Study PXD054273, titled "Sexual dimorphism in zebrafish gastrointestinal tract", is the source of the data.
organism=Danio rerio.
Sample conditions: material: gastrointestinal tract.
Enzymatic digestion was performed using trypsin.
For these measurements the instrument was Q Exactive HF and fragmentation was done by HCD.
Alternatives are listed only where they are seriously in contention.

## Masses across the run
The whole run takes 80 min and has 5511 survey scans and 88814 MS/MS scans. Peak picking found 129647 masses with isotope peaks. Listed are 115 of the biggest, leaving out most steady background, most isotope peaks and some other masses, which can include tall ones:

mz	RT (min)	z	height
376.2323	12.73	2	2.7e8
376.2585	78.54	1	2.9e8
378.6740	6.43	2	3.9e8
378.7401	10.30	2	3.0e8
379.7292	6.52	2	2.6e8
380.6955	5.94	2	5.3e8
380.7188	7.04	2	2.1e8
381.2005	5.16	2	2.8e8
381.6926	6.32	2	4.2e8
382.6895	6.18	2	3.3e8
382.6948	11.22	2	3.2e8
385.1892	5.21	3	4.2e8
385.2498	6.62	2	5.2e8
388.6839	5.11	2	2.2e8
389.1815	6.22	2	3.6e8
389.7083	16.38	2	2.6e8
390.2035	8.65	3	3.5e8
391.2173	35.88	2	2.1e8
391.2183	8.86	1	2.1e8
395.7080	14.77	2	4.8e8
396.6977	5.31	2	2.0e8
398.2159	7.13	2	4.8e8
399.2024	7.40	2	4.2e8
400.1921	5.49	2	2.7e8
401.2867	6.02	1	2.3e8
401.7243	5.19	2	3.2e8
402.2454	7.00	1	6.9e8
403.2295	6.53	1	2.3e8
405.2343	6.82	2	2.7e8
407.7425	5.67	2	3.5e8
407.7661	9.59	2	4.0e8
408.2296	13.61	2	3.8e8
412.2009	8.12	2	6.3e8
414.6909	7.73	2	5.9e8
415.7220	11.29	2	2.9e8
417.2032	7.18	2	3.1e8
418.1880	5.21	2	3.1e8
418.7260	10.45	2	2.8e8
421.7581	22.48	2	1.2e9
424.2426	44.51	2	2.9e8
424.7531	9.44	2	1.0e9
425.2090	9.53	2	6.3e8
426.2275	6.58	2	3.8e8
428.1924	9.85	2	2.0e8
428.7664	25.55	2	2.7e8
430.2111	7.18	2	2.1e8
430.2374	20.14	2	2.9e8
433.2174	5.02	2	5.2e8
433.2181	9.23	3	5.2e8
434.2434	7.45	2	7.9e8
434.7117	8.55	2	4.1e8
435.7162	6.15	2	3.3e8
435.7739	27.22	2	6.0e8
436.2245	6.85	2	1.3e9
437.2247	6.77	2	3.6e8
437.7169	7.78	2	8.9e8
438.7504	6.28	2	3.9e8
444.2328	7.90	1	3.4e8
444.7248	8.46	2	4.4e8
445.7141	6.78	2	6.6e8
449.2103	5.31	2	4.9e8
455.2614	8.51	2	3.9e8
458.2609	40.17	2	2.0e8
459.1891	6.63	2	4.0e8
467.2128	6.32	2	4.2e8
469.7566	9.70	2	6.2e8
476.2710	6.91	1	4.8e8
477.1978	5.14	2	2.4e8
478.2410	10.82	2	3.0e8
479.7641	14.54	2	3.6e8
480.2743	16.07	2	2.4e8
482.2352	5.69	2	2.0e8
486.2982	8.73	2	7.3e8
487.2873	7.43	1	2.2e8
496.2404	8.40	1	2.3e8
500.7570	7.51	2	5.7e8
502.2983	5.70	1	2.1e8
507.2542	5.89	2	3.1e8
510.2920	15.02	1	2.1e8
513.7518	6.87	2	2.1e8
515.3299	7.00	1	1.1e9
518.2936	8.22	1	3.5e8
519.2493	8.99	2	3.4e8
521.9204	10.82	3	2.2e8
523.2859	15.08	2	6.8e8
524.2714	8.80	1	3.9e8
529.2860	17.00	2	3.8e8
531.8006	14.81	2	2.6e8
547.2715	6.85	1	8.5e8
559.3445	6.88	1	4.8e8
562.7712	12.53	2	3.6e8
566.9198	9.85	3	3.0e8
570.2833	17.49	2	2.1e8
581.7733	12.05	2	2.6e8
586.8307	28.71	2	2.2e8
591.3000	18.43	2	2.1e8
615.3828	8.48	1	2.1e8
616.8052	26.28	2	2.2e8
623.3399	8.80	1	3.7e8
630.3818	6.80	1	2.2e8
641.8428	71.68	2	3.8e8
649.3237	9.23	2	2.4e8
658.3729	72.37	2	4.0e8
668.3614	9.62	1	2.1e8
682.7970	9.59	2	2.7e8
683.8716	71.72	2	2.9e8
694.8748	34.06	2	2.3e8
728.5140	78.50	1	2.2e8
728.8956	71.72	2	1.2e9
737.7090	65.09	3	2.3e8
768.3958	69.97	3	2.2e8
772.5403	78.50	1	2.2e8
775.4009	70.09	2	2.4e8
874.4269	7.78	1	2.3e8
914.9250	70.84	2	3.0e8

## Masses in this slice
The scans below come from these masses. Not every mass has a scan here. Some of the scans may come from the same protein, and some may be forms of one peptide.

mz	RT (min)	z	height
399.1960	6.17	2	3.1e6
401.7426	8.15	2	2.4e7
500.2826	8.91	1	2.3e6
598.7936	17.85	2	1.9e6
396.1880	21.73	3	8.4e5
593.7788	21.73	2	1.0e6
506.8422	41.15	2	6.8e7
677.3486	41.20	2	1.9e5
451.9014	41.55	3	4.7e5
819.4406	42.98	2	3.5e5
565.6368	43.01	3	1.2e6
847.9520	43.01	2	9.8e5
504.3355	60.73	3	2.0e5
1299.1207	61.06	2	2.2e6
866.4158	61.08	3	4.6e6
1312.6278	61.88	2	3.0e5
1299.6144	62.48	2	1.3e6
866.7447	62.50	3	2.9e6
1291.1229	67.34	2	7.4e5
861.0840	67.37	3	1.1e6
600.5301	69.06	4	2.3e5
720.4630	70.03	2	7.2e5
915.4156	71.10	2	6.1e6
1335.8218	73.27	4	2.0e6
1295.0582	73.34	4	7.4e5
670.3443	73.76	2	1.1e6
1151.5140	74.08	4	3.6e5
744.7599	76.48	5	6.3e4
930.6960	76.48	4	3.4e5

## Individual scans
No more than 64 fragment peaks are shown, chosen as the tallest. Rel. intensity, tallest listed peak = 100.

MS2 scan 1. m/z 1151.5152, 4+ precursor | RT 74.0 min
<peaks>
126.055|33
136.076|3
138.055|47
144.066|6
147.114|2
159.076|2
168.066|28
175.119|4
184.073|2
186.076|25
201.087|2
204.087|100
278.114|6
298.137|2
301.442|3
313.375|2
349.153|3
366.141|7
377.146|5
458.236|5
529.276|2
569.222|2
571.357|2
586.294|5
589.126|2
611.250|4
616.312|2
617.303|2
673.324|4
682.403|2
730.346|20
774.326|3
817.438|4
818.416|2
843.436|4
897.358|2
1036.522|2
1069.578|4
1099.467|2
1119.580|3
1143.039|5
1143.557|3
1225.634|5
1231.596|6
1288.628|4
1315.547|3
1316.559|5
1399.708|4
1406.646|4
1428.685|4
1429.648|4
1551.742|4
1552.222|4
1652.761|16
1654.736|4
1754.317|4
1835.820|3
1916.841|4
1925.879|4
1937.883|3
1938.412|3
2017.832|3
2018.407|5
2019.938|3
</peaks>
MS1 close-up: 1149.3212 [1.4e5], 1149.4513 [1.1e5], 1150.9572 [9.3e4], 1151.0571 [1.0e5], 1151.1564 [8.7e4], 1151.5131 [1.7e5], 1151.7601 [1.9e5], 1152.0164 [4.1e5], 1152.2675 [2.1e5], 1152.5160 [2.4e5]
Marked peaks: 175.119 is y1 +R | 458.236 is y4 +PAD | 529.276 is y5 +A | 586.294 is y6 +G | 673.324 is y7 +S | 730.346 is y8 +G | 843.436 is y9 +L | 1925.879 is b18 | 1406.646 is b27^2 | 138.055 is HexNAc fragment | 144.066 is HexNAc fragment | 168.066 is HexNAc-2H2O | 186.076 is HexNAc-H2O | 204.087 is HexNAc | 366.141 is HexHexNAc | 1652.761 is Y1^2 | 1754.317 is Y2^2 | 159.076 is TG internal
Putative IDs: {"SSFDTGSIVHHNIN(+1501.56)SSLEFWLGSGAPADR": "probable"}
Protein: chitinase (chia.1, Q7ZVF1)

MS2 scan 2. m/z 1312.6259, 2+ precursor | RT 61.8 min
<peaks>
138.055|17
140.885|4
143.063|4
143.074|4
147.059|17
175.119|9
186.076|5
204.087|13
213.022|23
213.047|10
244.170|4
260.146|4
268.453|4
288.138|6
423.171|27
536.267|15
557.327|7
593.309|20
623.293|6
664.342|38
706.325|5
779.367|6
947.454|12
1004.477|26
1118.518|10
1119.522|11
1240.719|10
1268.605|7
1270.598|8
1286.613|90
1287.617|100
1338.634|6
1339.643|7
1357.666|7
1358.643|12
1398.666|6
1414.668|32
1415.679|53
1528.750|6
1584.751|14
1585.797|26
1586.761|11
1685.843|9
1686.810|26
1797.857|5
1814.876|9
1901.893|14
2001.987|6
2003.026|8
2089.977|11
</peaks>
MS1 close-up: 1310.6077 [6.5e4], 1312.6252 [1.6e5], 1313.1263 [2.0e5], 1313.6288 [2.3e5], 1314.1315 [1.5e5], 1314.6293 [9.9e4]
Marked peaks: 175.119 is y1 +R | 593.309 is y5 | 664.342 is y6 +A | 779.367 is y7 +D | 947.454 is y9 +PA | 1004.477 is y10 +G | 1118.518 is y11 +N | 1286.613 is y13 +PA | 1357.666 is y14 +A | 1414.668 is y15 +G | 1584.751 is y17 +GL | 1685.843 is y18 +T | 2001.987 is y21 +TSQ | 423.171 is b3 +(+43.01)-TFM | 623.293 is b5 +LS | 1338.634 is b13 | 1268.605 is y13-18 | 1339.643 is y14-18 | 706.325 is b6-18 | 1119.522 is y11 iso1 | 1287.617 is y13 iso1 | 1415.679 is y15 iso1
Putative IDs: {"(+43.01)-TFMLSTSQTGLGAPANGPADAGPYTR": "likely"}
Protein: chitinase (chia.1, Q7ZVF1), if the peptide is right

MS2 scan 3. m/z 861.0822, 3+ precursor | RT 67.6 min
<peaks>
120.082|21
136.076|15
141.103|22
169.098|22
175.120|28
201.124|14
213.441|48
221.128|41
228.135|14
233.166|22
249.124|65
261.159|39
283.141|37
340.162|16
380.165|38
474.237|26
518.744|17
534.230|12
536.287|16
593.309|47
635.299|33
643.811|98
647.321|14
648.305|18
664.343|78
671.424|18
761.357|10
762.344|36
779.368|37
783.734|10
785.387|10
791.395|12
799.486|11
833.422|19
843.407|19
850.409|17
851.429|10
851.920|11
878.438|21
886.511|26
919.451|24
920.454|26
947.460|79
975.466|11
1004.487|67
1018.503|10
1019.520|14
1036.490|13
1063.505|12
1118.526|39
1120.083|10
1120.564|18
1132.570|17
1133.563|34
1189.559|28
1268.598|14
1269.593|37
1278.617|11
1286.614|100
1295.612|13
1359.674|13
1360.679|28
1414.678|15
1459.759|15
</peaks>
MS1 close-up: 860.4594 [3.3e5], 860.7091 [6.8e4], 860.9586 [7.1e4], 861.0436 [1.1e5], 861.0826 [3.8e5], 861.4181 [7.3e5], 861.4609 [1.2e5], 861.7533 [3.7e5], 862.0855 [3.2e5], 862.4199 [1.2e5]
Marked peaks: 175.120 is y1 +R | 536.287 is y4 +PYT | 593.309 is y5 +G | 664.343 is y6 +A | 779.368 is y7 +D | 850.409 is y8 +A | 947.460 is y9 +P | 474.237 is y9^2 | 1004.487 is y10 +G | 1118.526 is y11 +N | 1189.559 is y12 +A | 1286.614 is y13 +P | 643.811 is y13^2 | 1414.678 is y15 +GA | 843.407 is y18^2 +TGL | 249.124 is b2 +TF | 380.165 is b3 +M | 647.321 is y6-17 | 761.357 is y7-18 | 762.344 is y7-17 | 1268.598 is y13-18 | 1269.593 is y13-17 | 635.299 is y13-17^2 | 1036.490 is b10-18 | 1278.617 is b13-17 | 221.128 is a2 | 141.103 is AP-28 internal | 169.098 is AP internal | 201.124 is LS internal | 228.135 is GLG internal | 283.141 is PAN internal | 340.162 is PANG internal | 120.082 is immonium F | 136.076 is immonium Y
Putative IDs: {"TFMLSTSQTGLGAPANGPADAGPYTR": "confident"}
Protein: chitinase (chia.1, Q7ZVF1)

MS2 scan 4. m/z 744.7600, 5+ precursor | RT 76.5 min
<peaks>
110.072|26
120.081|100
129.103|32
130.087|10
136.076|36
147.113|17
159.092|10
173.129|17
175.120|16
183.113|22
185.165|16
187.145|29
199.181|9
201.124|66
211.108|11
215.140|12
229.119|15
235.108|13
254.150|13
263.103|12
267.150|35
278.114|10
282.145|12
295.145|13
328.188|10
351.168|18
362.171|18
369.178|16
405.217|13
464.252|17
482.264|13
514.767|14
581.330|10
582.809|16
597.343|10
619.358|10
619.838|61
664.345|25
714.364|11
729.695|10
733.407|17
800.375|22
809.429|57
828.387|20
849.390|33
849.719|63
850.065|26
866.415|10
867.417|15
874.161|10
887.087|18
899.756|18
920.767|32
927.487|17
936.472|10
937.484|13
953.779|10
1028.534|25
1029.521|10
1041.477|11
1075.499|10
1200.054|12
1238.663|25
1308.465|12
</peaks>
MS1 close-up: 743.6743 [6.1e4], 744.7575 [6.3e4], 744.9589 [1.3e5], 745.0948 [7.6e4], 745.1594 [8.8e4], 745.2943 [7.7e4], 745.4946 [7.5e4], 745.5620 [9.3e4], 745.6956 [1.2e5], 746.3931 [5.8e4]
Marked peaks: 175.120 is y1 +R | 619.358 is y5 | 733.407 is y6 +N | 927.487 is y8 +GH | 464.252 is y8^2 | 1028.534 is y9 +T | 514.767 is y9^2 | 1238.663 is y11 +PI | 619.838 is y11^2 | 867.417 is y15^2 | 1200.054 is y20^2 | 800.375 is y20^3 | 849.390 is y21^3 +M(+15.99) | 887.087 is y22^3 +I | 920.767 is y23^3 +T | 953.779 is y24^3 +V | 229.119 is b2 +EV | 714.364 is b7 | 211.108 is b2-18 | 282.145 is b3-18 | 369.178 is b4-18 | 482.264 is b5-18 | 581.330 is b6-18 | 201.124 is a2 | 187.145 is TI-28 internal | 215.140 is TI internal | 235.108 is DF-28 internal | 263.103 is DF internal | 328.188 is LVD internal | 362.171 is VDF internal | 110.072 is immonium H | 120.081 is immonium F | 136.076 is immonium Y | 159.092 is immonium W | 849.719 is y21^3 iso1
Putative IDs: {"EVASLVDFVTIM(+15.99)SYDYHGHWDPITGHNSPLFR": "probable"}
Protein: chitinase (chia.1, Q7ZVF1)

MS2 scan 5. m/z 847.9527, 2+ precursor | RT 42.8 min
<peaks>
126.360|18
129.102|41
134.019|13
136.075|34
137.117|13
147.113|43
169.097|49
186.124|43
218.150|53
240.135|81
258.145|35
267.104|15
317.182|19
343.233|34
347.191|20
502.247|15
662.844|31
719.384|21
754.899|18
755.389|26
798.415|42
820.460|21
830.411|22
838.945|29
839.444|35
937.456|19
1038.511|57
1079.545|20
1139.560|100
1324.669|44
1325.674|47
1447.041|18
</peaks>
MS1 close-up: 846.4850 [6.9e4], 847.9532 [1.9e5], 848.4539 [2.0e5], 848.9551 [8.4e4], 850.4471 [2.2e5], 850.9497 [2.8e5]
Marked peaks: 147.113 is y1 +K | 218.150 is y2 +A | 347.191 is y3 +E | 937.456 is y8 | 1038.511 is y9 +T | 1139.560 is y10 +T | 1324.669 is y11 +K(+57.02) | 662.844 is y11^2 | 719.384 is y12^2 +I | 754.899 is y13^2 +A | 798.415 is y14^2 +S | 258.145 is b3 +VSA | 129.102 is y1-18 | 169.097 is b2-18 | 240.135 is b3-18 | 838.945 is prec-18^2 | 839.444 is prec-17^2 | 136.075 is immonium Y | 1325.674 is y11 iso1
Putative IDs: {"VSAIK(+57.02)TTIENAYEAK": "probable"}
Protein: chitinase (chia.1, Q7ZVF1)

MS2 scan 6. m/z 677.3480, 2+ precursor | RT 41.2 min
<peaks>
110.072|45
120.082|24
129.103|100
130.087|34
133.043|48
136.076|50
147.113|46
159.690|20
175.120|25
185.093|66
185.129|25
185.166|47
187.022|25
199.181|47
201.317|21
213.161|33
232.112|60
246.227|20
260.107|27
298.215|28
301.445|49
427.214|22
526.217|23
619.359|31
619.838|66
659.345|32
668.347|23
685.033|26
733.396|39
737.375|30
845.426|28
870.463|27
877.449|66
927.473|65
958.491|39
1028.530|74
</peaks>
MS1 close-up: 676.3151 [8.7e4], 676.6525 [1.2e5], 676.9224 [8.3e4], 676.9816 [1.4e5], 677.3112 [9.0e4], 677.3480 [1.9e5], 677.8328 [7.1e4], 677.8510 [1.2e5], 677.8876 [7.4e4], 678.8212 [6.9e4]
Compared with scan 4, the neutral mass is about 2366.08 Da lighter. Recurring here: that scan's y1, y5, y6, y8, y9 and y11^2.
Marked peaks: 175.120 is y1 +R | 619.359 is y5 | 733.396 is y6 +N | 870.463 is y7 +H | 927.473 is y8 +G | 1028.530 is y9 +T | 619.838 is y11^2 +PI | 427.214 is b4 | 185.093 is a2 | 668.347 is prec-18^2 | 110.072 is immonium H | 120.082 is immonium F
Putative IDs: {"DPITGHNSPLFR": "confident"}
Protein: chitinase (chia.1, Q7ZVF1)

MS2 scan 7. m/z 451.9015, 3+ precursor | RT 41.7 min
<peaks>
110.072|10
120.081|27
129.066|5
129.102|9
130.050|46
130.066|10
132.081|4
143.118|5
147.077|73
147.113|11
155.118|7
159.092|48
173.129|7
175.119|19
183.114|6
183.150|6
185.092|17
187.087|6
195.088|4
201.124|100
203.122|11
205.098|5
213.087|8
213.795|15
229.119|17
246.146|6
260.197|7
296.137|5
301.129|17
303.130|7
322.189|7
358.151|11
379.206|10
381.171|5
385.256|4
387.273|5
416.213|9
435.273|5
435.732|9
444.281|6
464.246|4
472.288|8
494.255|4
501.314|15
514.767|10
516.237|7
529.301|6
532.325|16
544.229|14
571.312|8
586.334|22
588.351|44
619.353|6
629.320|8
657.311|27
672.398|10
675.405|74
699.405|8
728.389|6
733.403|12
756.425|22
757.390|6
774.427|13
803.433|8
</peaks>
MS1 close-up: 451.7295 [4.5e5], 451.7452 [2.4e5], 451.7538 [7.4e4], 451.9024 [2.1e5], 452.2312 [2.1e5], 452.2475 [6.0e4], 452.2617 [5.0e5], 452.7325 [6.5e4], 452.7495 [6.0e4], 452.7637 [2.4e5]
Same neutral mass as scan 6, in a different charge state and at about the same time. The peaks in common include scan 6's y1, y5 and y6.
Marked peaks: 175.119 is y1 +R | 322.189 is y2 +F | 435.273 is y3 +L | 532.325 is y4 +P | 619.353 is y5 +S | 733.403 is y6 +N | 435.732 is y7^2 +H | 464.246 is y8^2 +G | 514.767 is y9^2 +T | 571.312 is y10^2 +I | 213.087 is b2 +DP | 185.092 is a2 | 110.072 is immonium H | 120.081 is immonium F
Putative IDs: {"DPITGHNSPLFR": "confident"}
Protein: chitinase (chia.1, Q7ZVF1)

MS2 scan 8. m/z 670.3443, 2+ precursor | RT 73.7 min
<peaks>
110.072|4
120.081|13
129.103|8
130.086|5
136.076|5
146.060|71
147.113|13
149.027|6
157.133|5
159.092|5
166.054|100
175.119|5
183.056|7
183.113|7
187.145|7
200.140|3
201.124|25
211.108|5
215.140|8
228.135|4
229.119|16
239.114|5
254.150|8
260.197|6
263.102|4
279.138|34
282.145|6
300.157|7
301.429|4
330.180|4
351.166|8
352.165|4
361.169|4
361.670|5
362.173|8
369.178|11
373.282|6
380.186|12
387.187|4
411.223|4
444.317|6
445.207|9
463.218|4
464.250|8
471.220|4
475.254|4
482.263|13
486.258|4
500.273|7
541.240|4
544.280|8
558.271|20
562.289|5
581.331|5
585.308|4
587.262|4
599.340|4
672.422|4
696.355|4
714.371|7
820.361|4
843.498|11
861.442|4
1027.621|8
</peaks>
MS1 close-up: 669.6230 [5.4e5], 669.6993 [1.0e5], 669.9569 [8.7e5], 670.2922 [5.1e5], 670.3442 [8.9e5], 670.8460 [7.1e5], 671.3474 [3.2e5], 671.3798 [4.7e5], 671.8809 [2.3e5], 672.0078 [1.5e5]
Marked peaks: 166.054 is y1 +M(+15.99) | 279.138 is y2 +I | 380.186 is y3 +T | 229.119 is b2 +EV | 300.157 is b3 +A | 387.187 is b4 +S | 500.273 is b5 +L | 599.340 is b6 +V | 714.371 is b7 +D | 861.442 is b8 +F | 215.140 is y2-64 | 362.173 is y3-18 | 211.108 is b2-18 | 282.145 is b3-18 | 369.178 is b4-18 | 482.263 is b5-18 | 581.331 is b6-18 | 696.355 is b7-18 | 201.124 is a2 | 263.102 is DF internal | 463.218 is DFVT internal | 475.254 is LVDF internal | 120.081 is immonium F
Putative IDs: {"EVASLVDFVTIM(+15.99)": "confident"}
Protein: chitinase (chia.1, Q7ZVF1)

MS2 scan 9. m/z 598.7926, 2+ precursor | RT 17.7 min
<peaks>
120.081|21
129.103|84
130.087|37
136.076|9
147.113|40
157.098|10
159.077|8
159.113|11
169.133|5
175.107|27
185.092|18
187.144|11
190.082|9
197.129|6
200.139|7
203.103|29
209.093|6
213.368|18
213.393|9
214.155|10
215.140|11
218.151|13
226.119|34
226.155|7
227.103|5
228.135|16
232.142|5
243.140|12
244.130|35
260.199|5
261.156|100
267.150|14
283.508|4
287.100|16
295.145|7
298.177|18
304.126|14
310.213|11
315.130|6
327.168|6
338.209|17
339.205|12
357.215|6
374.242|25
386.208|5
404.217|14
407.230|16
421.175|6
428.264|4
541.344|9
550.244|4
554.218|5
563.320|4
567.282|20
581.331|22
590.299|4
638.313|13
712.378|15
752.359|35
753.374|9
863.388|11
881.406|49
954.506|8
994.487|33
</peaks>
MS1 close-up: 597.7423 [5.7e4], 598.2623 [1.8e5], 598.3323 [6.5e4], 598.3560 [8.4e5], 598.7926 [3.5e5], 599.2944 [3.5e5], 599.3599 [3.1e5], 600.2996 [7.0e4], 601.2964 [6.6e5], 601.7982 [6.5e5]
Marked peaks: 147.113 is y1 +K | 218.151 is y2 +A | 404.217 is y3 +E(+57.02) | 567.282 is y4 +Y | 638.313 is y5 +A | 752.359 is y6 +N | 881.406 is y7 +E | 994.487 is y8 +I | 203.103 is b2 +TT | 129.103 is y1-18 | 130.087 is y1-17 | 200.139 is y2-18 | 386.208 is y3-18 | 550.244 is y4-17 | 863.388 is y7-18 | 185.092 is b2-18 | 298.177 is b3-18 | 175.107 is a2 | 315.130 is ENA internal | 421.175 is AYE(+57.02) internal | 136.076 is immonium Y
Putative IDs: {"TTIENAYE(+57.02)AK": "probable"}
Protein: chitinase (chia.1, Q7ZVF1)

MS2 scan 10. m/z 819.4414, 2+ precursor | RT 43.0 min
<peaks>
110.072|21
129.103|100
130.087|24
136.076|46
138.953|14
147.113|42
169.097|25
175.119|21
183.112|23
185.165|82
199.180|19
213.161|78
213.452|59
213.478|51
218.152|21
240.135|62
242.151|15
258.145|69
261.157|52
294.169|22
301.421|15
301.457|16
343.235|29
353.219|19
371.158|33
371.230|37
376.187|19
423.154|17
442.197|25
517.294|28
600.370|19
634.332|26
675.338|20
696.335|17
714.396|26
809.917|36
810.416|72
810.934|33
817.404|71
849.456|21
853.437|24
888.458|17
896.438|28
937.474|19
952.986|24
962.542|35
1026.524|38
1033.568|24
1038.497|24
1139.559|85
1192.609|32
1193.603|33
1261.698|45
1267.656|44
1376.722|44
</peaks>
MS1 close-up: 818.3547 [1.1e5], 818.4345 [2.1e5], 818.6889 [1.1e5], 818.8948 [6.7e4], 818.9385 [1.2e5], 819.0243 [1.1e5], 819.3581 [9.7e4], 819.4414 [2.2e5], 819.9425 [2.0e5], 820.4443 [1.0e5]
Relative to scan 5, this peptide measures about 57.02 Da lighter. The peaks in common include that scan's b3, y1, y2, y8 and y10. Shifted by that mass, divided by the ion's charge: scan 5's y11 to 1267.656, y11^2 to 634.332.
Marked peaks: 147.113 is y1 +K | 218.152 is y2 +A | 937.474 is y8 | 1139.559 is y10 +TT | 1267.656 is y11 +K | 634.332 is y11^2 | 258.145 is b3 +VSA | 371.230 is b4 +I | 600.370 is b6 +KT | 129.103 is y1-18 | 130.087 is y1-17 | 169.097 is b2-18 | 240.135 is b3-18 | 353.219 is b4-18 | 343.235 is a4 | 810.934 is prec-17^2 | 136.076 is immonium Y
Putative IDs: {"VSAIKTTIENAYEAK": "confident"}
Protein: chitinase (chia.1, Q7ZVF1)

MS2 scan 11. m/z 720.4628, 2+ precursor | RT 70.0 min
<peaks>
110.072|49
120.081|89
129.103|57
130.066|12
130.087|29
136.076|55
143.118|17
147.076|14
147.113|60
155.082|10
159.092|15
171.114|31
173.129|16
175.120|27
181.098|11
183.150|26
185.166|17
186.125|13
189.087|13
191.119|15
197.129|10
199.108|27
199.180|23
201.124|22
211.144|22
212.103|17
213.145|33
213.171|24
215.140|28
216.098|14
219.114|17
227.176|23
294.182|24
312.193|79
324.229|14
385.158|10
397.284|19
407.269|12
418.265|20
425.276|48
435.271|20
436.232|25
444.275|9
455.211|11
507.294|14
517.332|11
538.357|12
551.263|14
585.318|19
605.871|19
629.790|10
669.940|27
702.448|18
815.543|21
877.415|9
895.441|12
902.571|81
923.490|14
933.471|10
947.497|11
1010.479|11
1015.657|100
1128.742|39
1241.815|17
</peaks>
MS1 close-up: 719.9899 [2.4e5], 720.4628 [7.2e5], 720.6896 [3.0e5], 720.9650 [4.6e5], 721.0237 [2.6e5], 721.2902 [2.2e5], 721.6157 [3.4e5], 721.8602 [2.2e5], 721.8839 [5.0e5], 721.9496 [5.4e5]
Marked peaks: 147.113 is y1 +K | 418.265 is y4 +SAI | 517.332 is y5 +V | 702.448 is y6 +K(+57.02) | 815.543 is y7 +I | 902.571 is y8 +S | 1015.657 is y9 +L | 1128.742 is y10 +L | 1241.815 is y11 +L | 669.940 is y12^2 +P | 199.108 is b2 +TP | 312.193 is b3 +L | 425.276 is b4 +L | 538.357 is b5 +L | 129.103 is y1-18 | 130.087 is y1-17 | 181.098 is b2-18 | 294.182 is b3-18 | 407.269 is b4-18 | 171.114 is a2 | 397.284 is a4 | 173.129 is LS-28 internal | 183.150 is PL-28 internal | 199.180 is LL-28 internal | 201.124 is LS internal | 211.144 is PL internal | 227.176 is LL internal | 324.229 is PLL internal
Putative IDs: {"TPLLLSIK(+57.02)VSAIK": "probable"}
Protein: chitinase (chia.1, Q7ZVF1)

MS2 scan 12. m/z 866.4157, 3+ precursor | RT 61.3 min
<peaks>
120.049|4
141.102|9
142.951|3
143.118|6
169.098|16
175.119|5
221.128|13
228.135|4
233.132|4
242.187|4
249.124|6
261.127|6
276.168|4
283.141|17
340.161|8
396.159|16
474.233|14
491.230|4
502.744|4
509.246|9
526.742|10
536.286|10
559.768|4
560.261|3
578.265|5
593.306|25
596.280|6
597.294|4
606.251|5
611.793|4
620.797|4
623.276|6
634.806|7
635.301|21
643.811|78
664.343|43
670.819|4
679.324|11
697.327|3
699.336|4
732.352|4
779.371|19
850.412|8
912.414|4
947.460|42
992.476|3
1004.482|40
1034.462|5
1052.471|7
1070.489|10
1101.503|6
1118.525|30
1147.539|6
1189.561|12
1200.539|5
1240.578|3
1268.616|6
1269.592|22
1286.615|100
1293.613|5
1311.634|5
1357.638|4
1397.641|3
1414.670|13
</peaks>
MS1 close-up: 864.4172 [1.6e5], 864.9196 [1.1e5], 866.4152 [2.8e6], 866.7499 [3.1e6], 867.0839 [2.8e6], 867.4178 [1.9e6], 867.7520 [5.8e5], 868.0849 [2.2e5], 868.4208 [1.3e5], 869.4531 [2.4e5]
Compared with scan 3, the neutral mass is about 16.00 Da heavier. The peaks in common include that scan's y9, y9^2, y10, y11, y12, y13, y13^2 and y15. Moved by the same mass: scan 3's b3 to 396.159.
Marked peaks: 175.119 is y1 +R | 276.168 is y2 +T | 536.286 is y4 +PY | 593.306 is y5 +G | 664.343 is y6 +A | 779.371 is y7 +D | 850.412 is y8 +A | 947.460 is y9 +P | 474.233 is y9^2 | 1004.482 is y10 +G | 502.744 is y10^2 | 1118.525 is y11 +N | 559.768 is y11^2 | 1189.561 is y12 +A | 1286.615 is y13 +P | 643.811 is y13^2 | 679.324 is y14^2 +A | 1414.670 is y15 +G | 249.124 is b2 +TF | 396.159 is b3 +M(+15.99) | 509.246 is b4 +L | 596.280 is b5 +S | 697.327 is b6 +T | 912.414 is b8 +SQ | 1070.489 is b10 +TG | 1240.578 is b12 +LG | 1311.634 is b13 +A | 1101.503 is y11-17 | 1268.616 is y13-18 | 1269.592 is y13-17 | 634.806 is y13-18^2 | 635.301 is y13-17^2 | 670.819 is y14-17^2 | 1397.641 is y15-17 | 992.476 is y21-18^2 | 491.230 is b4-18 | 578.265 is b5-18 | 1052.471 is b10-18 | 1293.613 is b13-18 | 221.128 is a2 | 141.102 is AP-28 internal | 169.098 is AP internal | 228.135 is GLG internal | 233.132 is M(+15.99)L-28 internal | 261.127 is M(+15.99)L internal | 283.141 is PAN internal | 340.161 is PANG internal
Putative IDs: {"TFM(+15.99)LSTSQTGLGAPANGPADAGPYTR": "confident"}
Protein: chitinase (chia.1, Q7ZVF1)

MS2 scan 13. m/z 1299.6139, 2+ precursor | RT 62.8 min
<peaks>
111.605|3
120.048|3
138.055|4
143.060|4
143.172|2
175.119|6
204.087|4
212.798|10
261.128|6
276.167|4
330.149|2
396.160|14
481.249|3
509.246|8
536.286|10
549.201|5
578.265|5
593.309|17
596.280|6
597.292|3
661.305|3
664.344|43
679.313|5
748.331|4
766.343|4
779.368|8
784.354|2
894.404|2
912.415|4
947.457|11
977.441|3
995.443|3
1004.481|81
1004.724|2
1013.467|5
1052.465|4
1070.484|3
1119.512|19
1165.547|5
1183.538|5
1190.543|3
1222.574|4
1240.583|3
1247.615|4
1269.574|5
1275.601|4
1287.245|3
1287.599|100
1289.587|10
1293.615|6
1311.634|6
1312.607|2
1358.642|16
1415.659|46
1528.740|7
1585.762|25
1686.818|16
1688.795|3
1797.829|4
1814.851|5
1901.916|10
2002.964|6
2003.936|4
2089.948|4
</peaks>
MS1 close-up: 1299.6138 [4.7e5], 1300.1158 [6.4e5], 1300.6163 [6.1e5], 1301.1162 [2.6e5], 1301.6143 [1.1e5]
Compared with scan 12, this peptide measures about 0.99 Da heavier. Recurring here: that scan's y1, y2, y4, y5, y6, y7, y9 and y10. Shifted by that mass: scan 12's y11 to 1119.512, y12 to 1190.543, y13 to 1287.599, y15 to 1415.659.
Marked peaks: 175.119 is y1 +R | 276.167 is y2 +T | 536.286 is y4 +PY | 593.309 is y5 +G | 664.344 is y6 +A | 779.368 is y7 +D | 947.457 is y9 +PA | 1004.481 is y10 +G | 1119.512 is y11 +N(+0.98) | 1190.543 is y12 +A | 1287.599 is y13 +P | 1358.642 is y14 +A | 1415.659 is y15 +G | 1528.740 is y16 +L | 1585.762 is y17 +G | 1686.818 is y18 +T | 1814.851 is y19 +Q | 1901.916 is y20 +S | 2002.964 is y21 +T | 2089.948 is y22 +S | 396.160 is b3 +TFM(+15.99) | 509.246 is b4 +L | 596.280 is b5 +S | 784.354 is b7 +TS | 912.415 is b8 +Q | 1013.467 is b9 +T | 1070.484 is b10 +G | 1240.583 is b12 +LG | 1311.634 is b13 +A | 1269.574 is y13-18 | 1797.829 is y19-17 | 578.265 is b5-18 | 679.313 is b6-18 | 766.343 is b7-18 | 894.404 is b8-18 | 995.443 is b9-18 | 1052.465 is b10-18 | 1165.547 is b11-18 | 1222.574 is b12-18 | 1293.615 is b13-18 | 481.249 is a4 | 261.128 is M(+15.99)L internal
Putative IDs: {"TFM(+15.99)LSTSQTGLGAPAN(+0.98)GPADAGPYTR": "confident"}
Protein: chitinase (chia.1, Q7ZVF1)

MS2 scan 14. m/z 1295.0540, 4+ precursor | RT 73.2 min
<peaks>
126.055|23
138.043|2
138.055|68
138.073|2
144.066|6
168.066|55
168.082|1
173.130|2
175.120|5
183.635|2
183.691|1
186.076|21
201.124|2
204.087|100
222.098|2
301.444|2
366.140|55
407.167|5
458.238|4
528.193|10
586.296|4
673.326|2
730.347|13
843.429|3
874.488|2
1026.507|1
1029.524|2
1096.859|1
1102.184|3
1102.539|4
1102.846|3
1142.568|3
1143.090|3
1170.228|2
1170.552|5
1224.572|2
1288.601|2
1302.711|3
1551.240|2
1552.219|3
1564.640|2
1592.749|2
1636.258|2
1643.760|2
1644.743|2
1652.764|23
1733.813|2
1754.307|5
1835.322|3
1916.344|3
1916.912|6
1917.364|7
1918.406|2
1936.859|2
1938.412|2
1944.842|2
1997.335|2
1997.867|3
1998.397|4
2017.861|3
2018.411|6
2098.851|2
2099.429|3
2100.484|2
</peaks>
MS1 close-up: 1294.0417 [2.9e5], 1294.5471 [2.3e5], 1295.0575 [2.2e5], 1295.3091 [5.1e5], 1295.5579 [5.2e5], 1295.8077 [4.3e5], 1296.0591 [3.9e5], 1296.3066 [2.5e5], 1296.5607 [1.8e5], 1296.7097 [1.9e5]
Marked peaks: 175.120 is y1 +R | 458.238 is y4 +PAD | 586.296 is y6 +GA | 673.326 is y7 +S | 730.347 is y8 +G | 843.429 is y9 +L | 1029.524 is y10 +W | 1592.749 is y15 | 1288.601 is y12-17 | 1916.912 is y18-17 | 138.055 is HexNAc fragment | 144.066 is HexNAc fragment | 168.066 is HexNAc-2H2O | 186.076 is HexNAc-H2O | 204.087 is HexNAc | 366.140 is HexHexNAc | 528.193 is Hex2HexNAc | 1102.184 is Y1^3 | 1551.240 is Y0^2 | 1652.764 is Y1^2 | 1754.307 is Y2^2 | 1835.322 is Y3^2 | 1916.344 is Y4^2 | 173.130 is SI-28 internal | 201.124 is SI internal
Putative IDs: {"SSFDTGSIVHHNINSSLEFWLGSGAPADR with an N-glycan of about 2076 Da, composition not settled": "probable"}
Protein: chitinase (chia.1, Q7ZVF1)

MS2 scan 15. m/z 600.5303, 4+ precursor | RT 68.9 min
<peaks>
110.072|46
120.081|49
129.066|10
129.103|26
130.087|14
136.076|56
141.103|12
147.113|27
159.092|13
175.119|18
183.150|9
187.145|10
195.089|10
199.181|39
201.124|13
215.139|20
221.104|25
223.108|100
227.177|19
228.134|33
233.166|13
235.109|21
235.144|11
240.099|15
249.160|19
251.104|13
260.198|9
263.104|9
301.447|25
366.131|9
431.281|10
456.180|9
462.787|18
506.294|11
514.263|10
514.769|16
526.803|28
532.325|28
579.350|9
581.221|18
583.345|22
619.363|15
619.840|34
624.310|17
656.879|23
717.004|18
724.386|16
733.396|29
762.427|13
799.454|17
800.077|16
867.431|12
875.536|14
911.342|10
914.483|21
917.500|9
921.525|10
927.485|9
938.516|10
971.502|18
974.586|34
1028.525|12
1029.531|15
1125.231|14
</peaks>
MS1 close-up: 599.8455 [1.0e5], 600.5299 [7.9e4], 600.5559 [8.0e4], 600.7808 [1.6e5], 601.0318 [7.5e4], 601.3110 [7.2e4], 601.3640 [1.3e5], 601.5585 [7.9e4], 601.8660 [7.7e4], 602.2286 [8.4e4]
Against scan 7, this peptide measures about 1045.41 Da heavier. Shared peaks include that scan's y1, y4, y5, y6 and y9^2.
Marked peaks: 175.119 is y1 +R | 532.325 is y4 +PLF | 619.363 is y5 +S | 733.396 is y6 +N | 927.485 is y8 +GH | 1028.525 is y9 +T | 514.769 is y9^2 | 619.840 is y11^2 +PI | 867.431 is y15^2 | 624.310 is y16^3 +H | 717.004 is y18^3 +DY | 251.104 is b2 +SY | 366.131 is b3 +D | 581.221 is b9^2 | 223.108 is a2 | 187.145 is IT-28 internal | 195.089 is HG internal | 215.139 is IT internal | 110.072 is immonium H | 120.081 is immonium F | 136.076 is immonium Y | 159.092 is immonium W | 1029.531 is y9 iso1
Putative IDs: {"SYDYHGHWDPITGHNSPLFR": "confident"}
Protein: chitinase (chia.1, Q7ZVF1)

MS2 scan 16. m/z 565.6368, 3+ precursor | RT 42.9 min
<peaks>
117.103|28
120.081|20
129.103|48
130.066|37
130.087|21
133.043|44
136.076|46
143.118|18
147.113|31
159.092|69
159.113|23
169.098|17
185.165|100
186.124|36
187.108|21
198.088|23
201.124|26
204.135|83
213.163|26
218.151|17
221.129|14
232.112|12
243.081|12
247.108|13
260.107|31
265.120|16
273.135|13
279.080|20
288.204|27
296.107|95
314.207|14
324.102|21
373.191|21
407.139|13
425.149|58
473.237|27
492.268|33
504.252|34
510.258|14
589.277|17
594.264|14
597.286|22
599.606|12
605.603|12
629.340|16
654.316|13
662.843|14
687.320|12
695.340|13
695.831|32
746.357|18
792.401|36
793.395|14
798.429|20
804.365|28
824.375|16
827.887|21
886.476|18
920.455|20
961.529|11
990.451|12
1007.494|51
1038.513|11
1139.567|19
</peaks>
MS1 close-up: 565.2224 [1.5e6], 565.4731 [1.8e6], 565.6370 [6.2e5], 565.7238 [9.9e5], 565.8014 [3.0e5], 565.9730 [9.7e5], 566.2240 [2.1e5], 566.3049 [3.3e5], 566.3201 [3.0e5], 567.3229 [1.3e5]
The same neutral mass as scan 5, at another charge and at about the same time. Shared peaks include scan 5's y1, y2, y9, y10 and y11^2.
Marked peaks: 147.113 is y1 +K | 218.151 is y2 +A | 510.258 is y4 +YE | 695.340 is y6 +NA | 824.375 is y7 +E | 1038.513 is y9 +TI | 1139.567 is y10 +T | 662.843 is y11^2 +K(+57.02) | 187.108 is b2 +VS | 129.103 is y1-18 | 130.087 is y1-17 | 201.124 is y2-17 | 169.098 is b2-18 | 159.113 is a2 | 136.076 is immonium Y
Putative IDs: {"VSAIK(+57.02)TTIENAYEAK": "probable"}
Protein: chitinase (chia.1, Q7ZVF1)

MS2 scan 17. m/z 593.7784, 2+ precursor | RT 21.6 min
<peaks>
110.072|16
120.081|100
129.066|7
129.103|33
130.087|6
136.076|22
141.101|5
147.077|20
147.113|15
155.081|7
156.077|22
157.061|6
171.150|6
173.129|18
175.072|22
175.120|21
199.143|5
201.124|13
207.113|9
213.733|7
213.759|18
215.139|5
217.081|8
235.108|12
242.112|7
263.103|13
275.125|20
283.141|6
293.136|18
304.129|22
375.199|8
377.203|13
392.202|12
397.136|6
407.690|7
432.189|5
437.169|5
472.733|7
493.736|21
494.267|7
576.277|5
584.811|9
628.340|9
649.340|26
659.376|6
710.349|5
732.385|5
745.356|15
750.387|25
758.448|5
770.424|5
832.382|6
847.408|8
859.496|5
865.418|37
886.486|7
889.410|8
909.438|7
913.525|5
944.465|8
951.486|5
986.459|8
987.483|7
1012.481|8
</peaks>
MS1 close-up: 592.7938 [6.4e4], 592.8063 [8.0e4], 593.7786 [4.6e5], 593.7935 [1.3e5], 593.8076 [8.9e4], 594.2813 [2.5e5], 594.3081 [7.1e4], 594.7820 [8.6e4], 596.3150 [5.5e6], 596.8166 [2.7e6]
Marked peaks: 156.077 is y1 +H | 293.136 is y2 +H | 392.202 is y3 +V | 649.340 is y6 +GSI | 750.387 is y7 +T | 865.418 is y8 +D | 1012.481 is y9 +F | 175.072 is b2 +SS | 437.169 is b4 +FD | 275.125 is y2-18 | 732.385 is y7-18 | 847.408 is y8-18 | 157.061 is b2-18 | 304.129 is b3-18 | 147.077 is a2 | 173.129 is SI-28 internal | 201.124 is SI internal | 207.113 is SF-28 internal | 217.081 is DT internal | 235.108 is SF internal | 263.103 is FD internal | 110.072 is immonium H | 120.081 is immonium F
Putative IDs: {"SSFDTGSIVHH": "confident"}
Protein: chitinase (chia.1, Q7ZVF1)

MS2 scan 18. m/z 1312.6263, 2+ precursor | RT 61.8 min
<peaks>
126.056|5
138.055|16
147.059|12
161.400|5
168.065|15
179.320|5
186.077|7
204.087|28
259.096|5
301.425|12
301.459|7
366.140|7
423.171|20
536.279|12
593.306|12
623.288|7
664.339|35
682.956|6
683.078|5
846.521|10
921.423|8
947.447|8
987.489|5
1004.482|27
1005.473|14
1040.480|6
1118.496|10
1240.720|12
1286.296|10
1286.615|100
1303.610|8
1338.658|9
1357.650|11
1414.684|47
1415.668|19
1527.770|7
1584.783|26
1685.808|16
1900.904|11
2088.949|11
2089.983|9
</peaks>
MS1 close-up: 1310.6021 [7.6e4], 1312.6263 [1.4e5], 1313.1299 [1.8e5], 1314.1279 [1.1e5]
Relative to scan 3, this peptide measures about 43.01 Da heavier. Shared peaks include scan 3's y4, y5, y6, y9, y10, y13 and y15. Shifted by that mass: that scan's b3 to 423.171.
Marked peaks: 536.279 is y4 | 593.306 is y5 +G | 664.339 is y6 +A | 947.447 is y9 +PAD | 1004.482 is y10 +G | 1286.615 is y13 +PAN | 1357.650 is y14 +A | 1414.684 is y15 +G | 1527.770 is y16 +L | 1584.783 is y17 +G | 1685.808 is y18 +T | 1900.904 is y20 +SQ | 423.171 is b3 +(+43.01)-TFM | 623.288 is b5 +LS | 1040.480 is b9 | 1338.658 is b13 | 2088.949 is b22 | 921.423 is b8-18 | 1303.610 is prec-18^2
Putative IDs: {"(+43.01)-TFMLSTSQTGLGAPANGPADAGPYTR": "likely"}
Protein: chitinase (chia.1, Q7ZVF1), if the peptide is right

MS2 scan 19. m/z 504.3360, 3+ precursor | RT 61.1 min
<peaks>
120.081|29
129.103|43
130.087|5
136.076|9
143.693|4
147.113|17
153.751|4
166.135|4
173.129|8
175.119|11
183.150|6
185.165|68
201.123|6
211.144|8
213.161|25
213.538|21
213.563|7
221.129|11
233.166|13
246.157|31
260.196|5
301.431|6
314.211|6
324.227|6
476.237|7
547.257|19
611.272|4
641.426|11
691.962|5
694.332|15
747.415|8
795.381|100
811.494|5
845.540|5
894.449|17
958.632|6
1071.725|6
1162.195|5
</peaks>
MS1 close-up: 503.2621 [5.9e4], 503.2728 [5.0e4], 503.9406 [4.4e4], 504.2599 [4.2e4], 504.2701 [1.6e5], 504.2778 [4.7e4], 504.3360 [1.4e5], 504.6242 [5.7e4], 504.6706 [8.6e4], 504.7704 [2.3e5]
Marked peaks: 147.113 is y1 +K | 260.196 is y2 +I | 845.540 is y8 | 958.632 is y9 +L | 1071.725 is y10 +L | 641.426 is y12^2 +PL | 691.962 is y13^2 +T | 129.103 is y1-18 | 130.087 is y1-17 | 314.211 is y3-17 | 201.123 is y4-17^2
Putative IDs: {"KTPLLLSIKVSAIK": "probable"}
Protein: chitinase (chia.1, Q7ZVF1)

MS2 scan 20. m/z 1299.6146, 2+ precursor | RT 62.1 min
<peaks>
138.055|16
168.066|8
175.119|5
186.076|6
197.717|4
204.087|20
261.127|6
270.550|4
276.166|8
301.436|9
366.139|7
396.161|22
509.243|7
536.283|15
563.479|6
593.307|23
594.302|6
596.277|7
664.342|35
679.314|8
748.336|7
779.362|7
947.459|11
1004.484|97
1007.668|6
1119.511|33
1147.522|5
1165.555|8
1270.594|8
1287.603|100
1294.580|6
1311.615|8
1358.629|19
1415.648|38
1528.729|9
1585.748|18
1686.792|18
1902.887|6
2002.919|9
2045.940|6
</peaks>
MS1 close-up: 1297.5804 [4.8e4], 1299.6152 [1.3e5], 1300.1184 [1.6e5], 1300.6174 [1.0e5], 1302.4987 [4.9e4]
Same precursor as scan 13. Recurring here: scan 13's y10, y11, y13, y14, y15, y16, y17 and y18.
Marked peaks: 175.119 is y1 +R | 276.166 is y2 +T | 536.283 is y4 +PY | 593.307 is y5 +G | 664.342 is y6 +A | 779.362 is y7 +D | 947.459 is y9 +PA | 1004.484 is y10 +G | 1119.511 is y11 +N(+0.98) | 1287.603 is y13 +PA | 1358.629 is y14 +A | 1415.648 is y15 +G | 1528.729 is y16 +L | 1585.748 is y17 +G | 1686.792 is y18 +T | 2002.919 is y21 +TSQ | 396.161 is b3 +TFM(+15.99) | 509.243 is b4 +L | 596.277 is b5 +S | 1311.615 is b13 | 1270.594 is y13-17 | 679.314 is b6-18 | 1165.555 is b11-18 | 1294.580 is b13-17 | 2045.940 is b22-17 | 261.127 is M(+15.99)L internal
Putative IDs: {"TFM(+15.99)LSTSQTGLGAPAN(+0.98)GPADAGPYTR": "confident"}
Protein: chitinase (chia.1, Q7ZVF1)

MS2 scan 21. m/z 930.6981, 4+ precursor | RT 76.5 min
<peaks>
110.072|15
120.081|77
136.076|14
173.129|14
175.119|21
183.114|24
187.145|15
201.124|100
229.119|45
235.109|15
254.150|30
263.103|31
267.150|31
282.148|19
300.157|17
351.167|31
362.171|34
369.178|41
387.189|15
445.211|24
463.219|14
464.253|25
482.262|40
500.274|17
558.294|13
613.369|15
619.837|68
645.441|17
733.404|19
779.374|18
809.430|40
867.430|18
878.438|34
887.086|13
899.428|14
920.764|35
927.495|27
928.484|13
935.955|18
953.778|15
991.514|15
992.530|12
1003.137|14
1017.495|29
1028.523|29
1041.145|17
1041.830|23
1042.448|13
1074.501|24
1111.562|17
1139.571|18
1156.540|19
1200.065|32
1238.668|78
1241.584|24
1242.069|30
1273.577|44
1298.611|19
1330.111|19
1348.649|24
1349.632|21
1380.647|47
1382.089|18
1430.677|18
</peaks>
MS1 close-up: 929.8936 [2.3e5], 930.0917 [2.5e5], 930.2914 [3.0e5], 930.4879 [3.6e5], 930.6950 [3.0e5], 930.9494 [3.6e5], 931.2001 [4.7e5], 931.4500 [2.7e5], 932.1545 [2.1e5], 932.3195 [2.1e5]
The same neutral mass as scan 4, at another charge and at about the same time. Recurring here: scan 4's y9, y11, y11^2, y15^2, y20^2, y22^3, y23^3 and y24^3.
Marked peaks: 175.119 is y1 +R | 733.404 is y6 | 927.495 is y8 +GH | 1028.523 is y9 +T | 1238.668 is y11 +PI | 619.837 is y11^2 | 867.430 is y15^2 | 935.955 is y16^2 +H | 1017.495 is y17^2 +Y | 1156.540 is y19^2 +YD | 1200.065 is y20^2 +S | 1273.577 is y21^2 +M(+15.99) | 1330.111 is y22^2 +I | 887.086 is y22^3 | 1380.647 is y23^2 +T | 920.764 is y23^3 | 953.778 is y24^3 +V | 1041.145 is y26^3 +DF | 229.119 is b2 +EV | 300.157 is b3 +A | 387.189 is b4 +S | 500.274 is b5 +L | 1348.649 is y23-64^2 | 282.148 is b3-18 | 369.178 is b4-18 | 482.262 is b5-18 | 201.124 is a2 | 235.109 is DF-28 internal | 263.103 is DF internal | 362.171 is VDF internal | 463.219 is DFVT internal | 110.072 is immonium H | 120.081 is immonium F | 136.076 is immonium Y
Putative IDs: {"EVASLVDFVTIM(+15.99)SYDYHGHWDPITGHNSPLFR": "confident"}
Protein: chitinase (chia.1, Q7ZVF1)

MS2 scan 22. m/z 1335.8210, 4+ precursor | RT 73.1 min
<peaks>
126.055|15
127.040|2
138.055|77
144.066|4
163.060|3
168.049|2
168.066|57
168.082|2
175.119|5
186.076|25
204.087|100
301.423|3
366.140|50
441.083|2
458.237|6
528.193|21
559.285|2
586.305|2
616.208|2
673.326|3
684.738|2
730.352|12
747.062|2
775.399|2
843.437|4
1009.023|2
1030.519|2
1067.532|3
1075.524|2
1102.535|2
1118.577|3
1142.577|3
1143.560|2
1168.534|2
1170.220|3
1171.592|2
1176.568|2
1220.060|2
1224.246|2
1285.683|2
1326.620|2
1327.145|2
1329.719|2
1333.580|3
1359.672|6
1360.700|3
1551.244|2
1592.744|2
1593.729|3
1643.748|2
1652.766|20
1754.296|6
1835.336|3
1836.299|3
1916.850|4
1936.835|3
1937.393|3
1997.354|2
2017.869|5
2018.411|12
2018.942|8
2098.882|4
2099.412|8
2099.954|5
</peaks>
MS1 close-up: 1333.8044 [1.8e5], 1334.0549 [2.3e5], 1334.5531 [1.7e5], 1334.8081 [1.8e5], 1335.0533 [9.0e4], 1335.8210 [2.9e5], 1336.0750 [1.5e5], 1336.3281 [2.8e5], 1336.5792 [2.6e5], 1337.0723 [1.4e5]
Marked peaks: 175.119 is y1 +R | 458.237 is y4 +PAD | 586.305 is y6 +GA | 673.326 is y7 +S | 730.352 is y8 +G | 843.437 is y9 +L | 1176.568 is y11 +FW | 1592.744 is y15 | 1168.534 is b11 | 138.055 is HexNAc fragment | 144.066 is HexNAc fragment | 168.066 is HexNAc-2H2O | 186.076 is HexNAc-H2O | 204.087 is HexNAc | 366.140 is HexHexNAc | 528.193 is Hex2HexNAc | 1551.244 is Y0^2 | 1652.766 is Y1^2 | 1754.296 is Y2^2 | 1835.336 is Y3^2
Putative IDs: {"SSFDTGSIVHHNINSSLEFWLGSGAPADR plus an N-glycan near 2239 Da; its composition is open": "probable"}
Protein: chitinase (chia.1, Q7ZVF1)

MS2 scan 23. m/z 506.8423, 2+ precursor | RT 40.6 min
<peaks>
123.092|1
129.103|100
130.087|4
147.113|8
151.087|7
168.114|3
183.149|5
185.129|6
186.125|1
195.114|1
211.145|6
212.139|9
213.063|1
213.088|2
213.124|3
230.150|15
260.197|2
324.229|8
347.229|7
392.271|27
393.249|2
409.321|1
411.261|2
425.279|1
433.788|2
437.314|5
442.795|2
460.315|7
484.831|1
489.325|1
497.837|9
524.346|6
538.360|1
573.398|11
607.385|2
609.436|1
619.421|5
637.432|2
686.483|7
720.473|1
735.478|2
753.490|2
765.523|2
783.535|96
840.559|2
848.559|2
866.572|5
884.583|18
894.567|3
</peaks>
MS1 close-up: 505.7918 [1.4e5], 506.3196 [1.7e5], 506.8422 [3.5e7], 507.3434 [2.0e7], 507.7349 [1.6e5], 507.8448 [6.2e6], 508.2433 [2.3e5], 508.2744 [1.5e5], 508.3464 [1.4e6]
Compared with scan 19, this peptide measures about 498.32 Da lighter. Shared peaks include scan 19's y1 and y2. Shifted by that mass, divided by the ion's charge: that scan's y8 to 347.229 (y3 here), y9 to 460.315 (y4 here), y10 to 573.398 (y5 here), y12^2 to 392.271 (y7^2 here), y13^2 to 442.795 (y8^2 here).
Marked peaks: 147.113 is y1 +K | 260.197 is y2 +I | 347.229 is y3 +S | 460.315 is y4 +L | 573.398 is y5 +L | 686.483 is y6 +L | 783.535 is y7 +P | 392.271 is y7^2 | 884.583 is y8 +T | 442.795 is y8^2 | 230.150 is b2 +KT | 753.490 is b7 | 866.572 is b8 +I | 433.788 is b8^2 | 129.103 is y1-18 | 130.087 is y1-17 | 765.523 is y7-18 | 212.139 is b2-18 | 213.124 is b2-17 | 735.478 is b7-18 | 848.559 is b8-18 | 425.279 is b8-17^2 | 497.837 is prec-18^2 | 183.149 is PL-28 internal | 211.145 is PL internal | 324.229 is PLL internal | 437.314 is PLLL internal | 524.346 is PLLLS internal | 637.432 is PLLLSI internal
Putative IDs: {"KTPLLLSIK": "confident"}
Protein: chitinase (chia.1, Q7ZVF1)

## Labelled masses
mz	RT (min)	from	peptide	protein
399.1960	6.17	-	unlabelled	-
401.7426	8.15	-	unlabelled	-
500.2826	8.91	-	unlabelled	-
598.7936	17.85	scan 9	TTIENAYE(+57.02)AK	chia.1
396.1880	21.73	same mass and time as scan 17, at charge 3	SSFDTGSIVHH	chia.1
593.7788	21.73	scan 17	SSFDTGSIVHH	chia.1
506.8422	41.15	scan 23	KTPLLLSIK	chia.1
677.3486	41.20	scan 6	DPITGHNSPLFR	chia.1
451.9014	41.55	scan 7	DPITGHNSPLFR	chia.1
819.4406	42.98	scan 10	VSAIKTTIENAYEAK	chia.1
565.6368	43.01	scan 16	VSAIK(+57.02)TTIENAYEAK	chia.1
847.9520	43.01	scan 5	VSAIK(+57.02)TTIENAYEAK	chia.1
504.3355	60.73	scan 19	KTPLLLSIKVSAIK	chia.1
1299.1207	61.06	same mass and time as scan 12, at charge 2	TFM(+15.99)LSTSQTGLGAPANGPADAGPYTR	chia.1
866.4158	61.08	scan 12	TFM(+15.99)LSTSQTGLGAPANGPADAGPYTR	chia.1
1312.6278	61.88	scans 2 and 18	(+43.01)-TFMLSTSQTGLGAPANGPADAGPYTR (uncertain)	chia.1, if the peptide is right
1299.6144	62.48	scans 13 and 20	TFM(+15.99)LSTSQTGLGAPAN(+0.98)GPADAGPYTR	chia.1
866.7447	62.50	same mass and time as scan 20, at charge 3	TFM(+15.99)LSTSQTGLGAPAN(+0.98)GPADAGPYTR	chia.1
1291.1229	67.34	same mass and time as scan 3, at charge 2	TFMLSTSQTGLGAPANGPADAGPYTR	chia.1
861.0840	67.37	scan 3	TFMLSTSQTGLGAPANGPADAGPYTR	chia.1
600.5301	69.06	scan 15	SYDYHGHWDPITGHNSPLFR	chia.1
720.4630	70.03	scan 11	TPLLLSIK(+57.02)VSAIK	chia.1
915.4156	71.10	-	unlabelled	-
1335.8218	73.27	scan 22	SSFDTGSIVHHNINSSLEFWLGSGAPADR carrying about 2239 Da of N-glycan of unsettled composition	chia.1
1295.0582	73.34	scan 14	SSFDTGSIVHHNINSSLEFWLGSGAPADR plus an N-glycan near 2076 Da; its composition is open	chia.1
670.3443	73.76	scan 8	EVASLVDFVTIM(+15.99)	chia.1
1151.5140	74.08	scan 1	SSFDTGSIVHHNIN(+1501.56)SSLEFWLGSGAPADR	chia.1
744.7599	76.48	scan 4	EVASLVDFVTIM(+15.99)SYDYHGHWDPITGHNSPLFR	chia.1
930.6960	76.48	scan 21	EVASLVDFVTIM(+15.99)SYDYHGHWDPITGHNSPLFR	chia.1

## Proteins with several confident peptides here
- Scans 1, 3, 4, 5, 6, 7, 8, 9, 10, 11, 12, 13, 14, 15, 16, 17, 19, 20, 21, 22 and 23: 12 peptides of chitinase (chia.1, Q7ZVF1). These scans cover residues 176-260 and 271-296 of its 455 residues. Scans 2 and 18 may belong here too.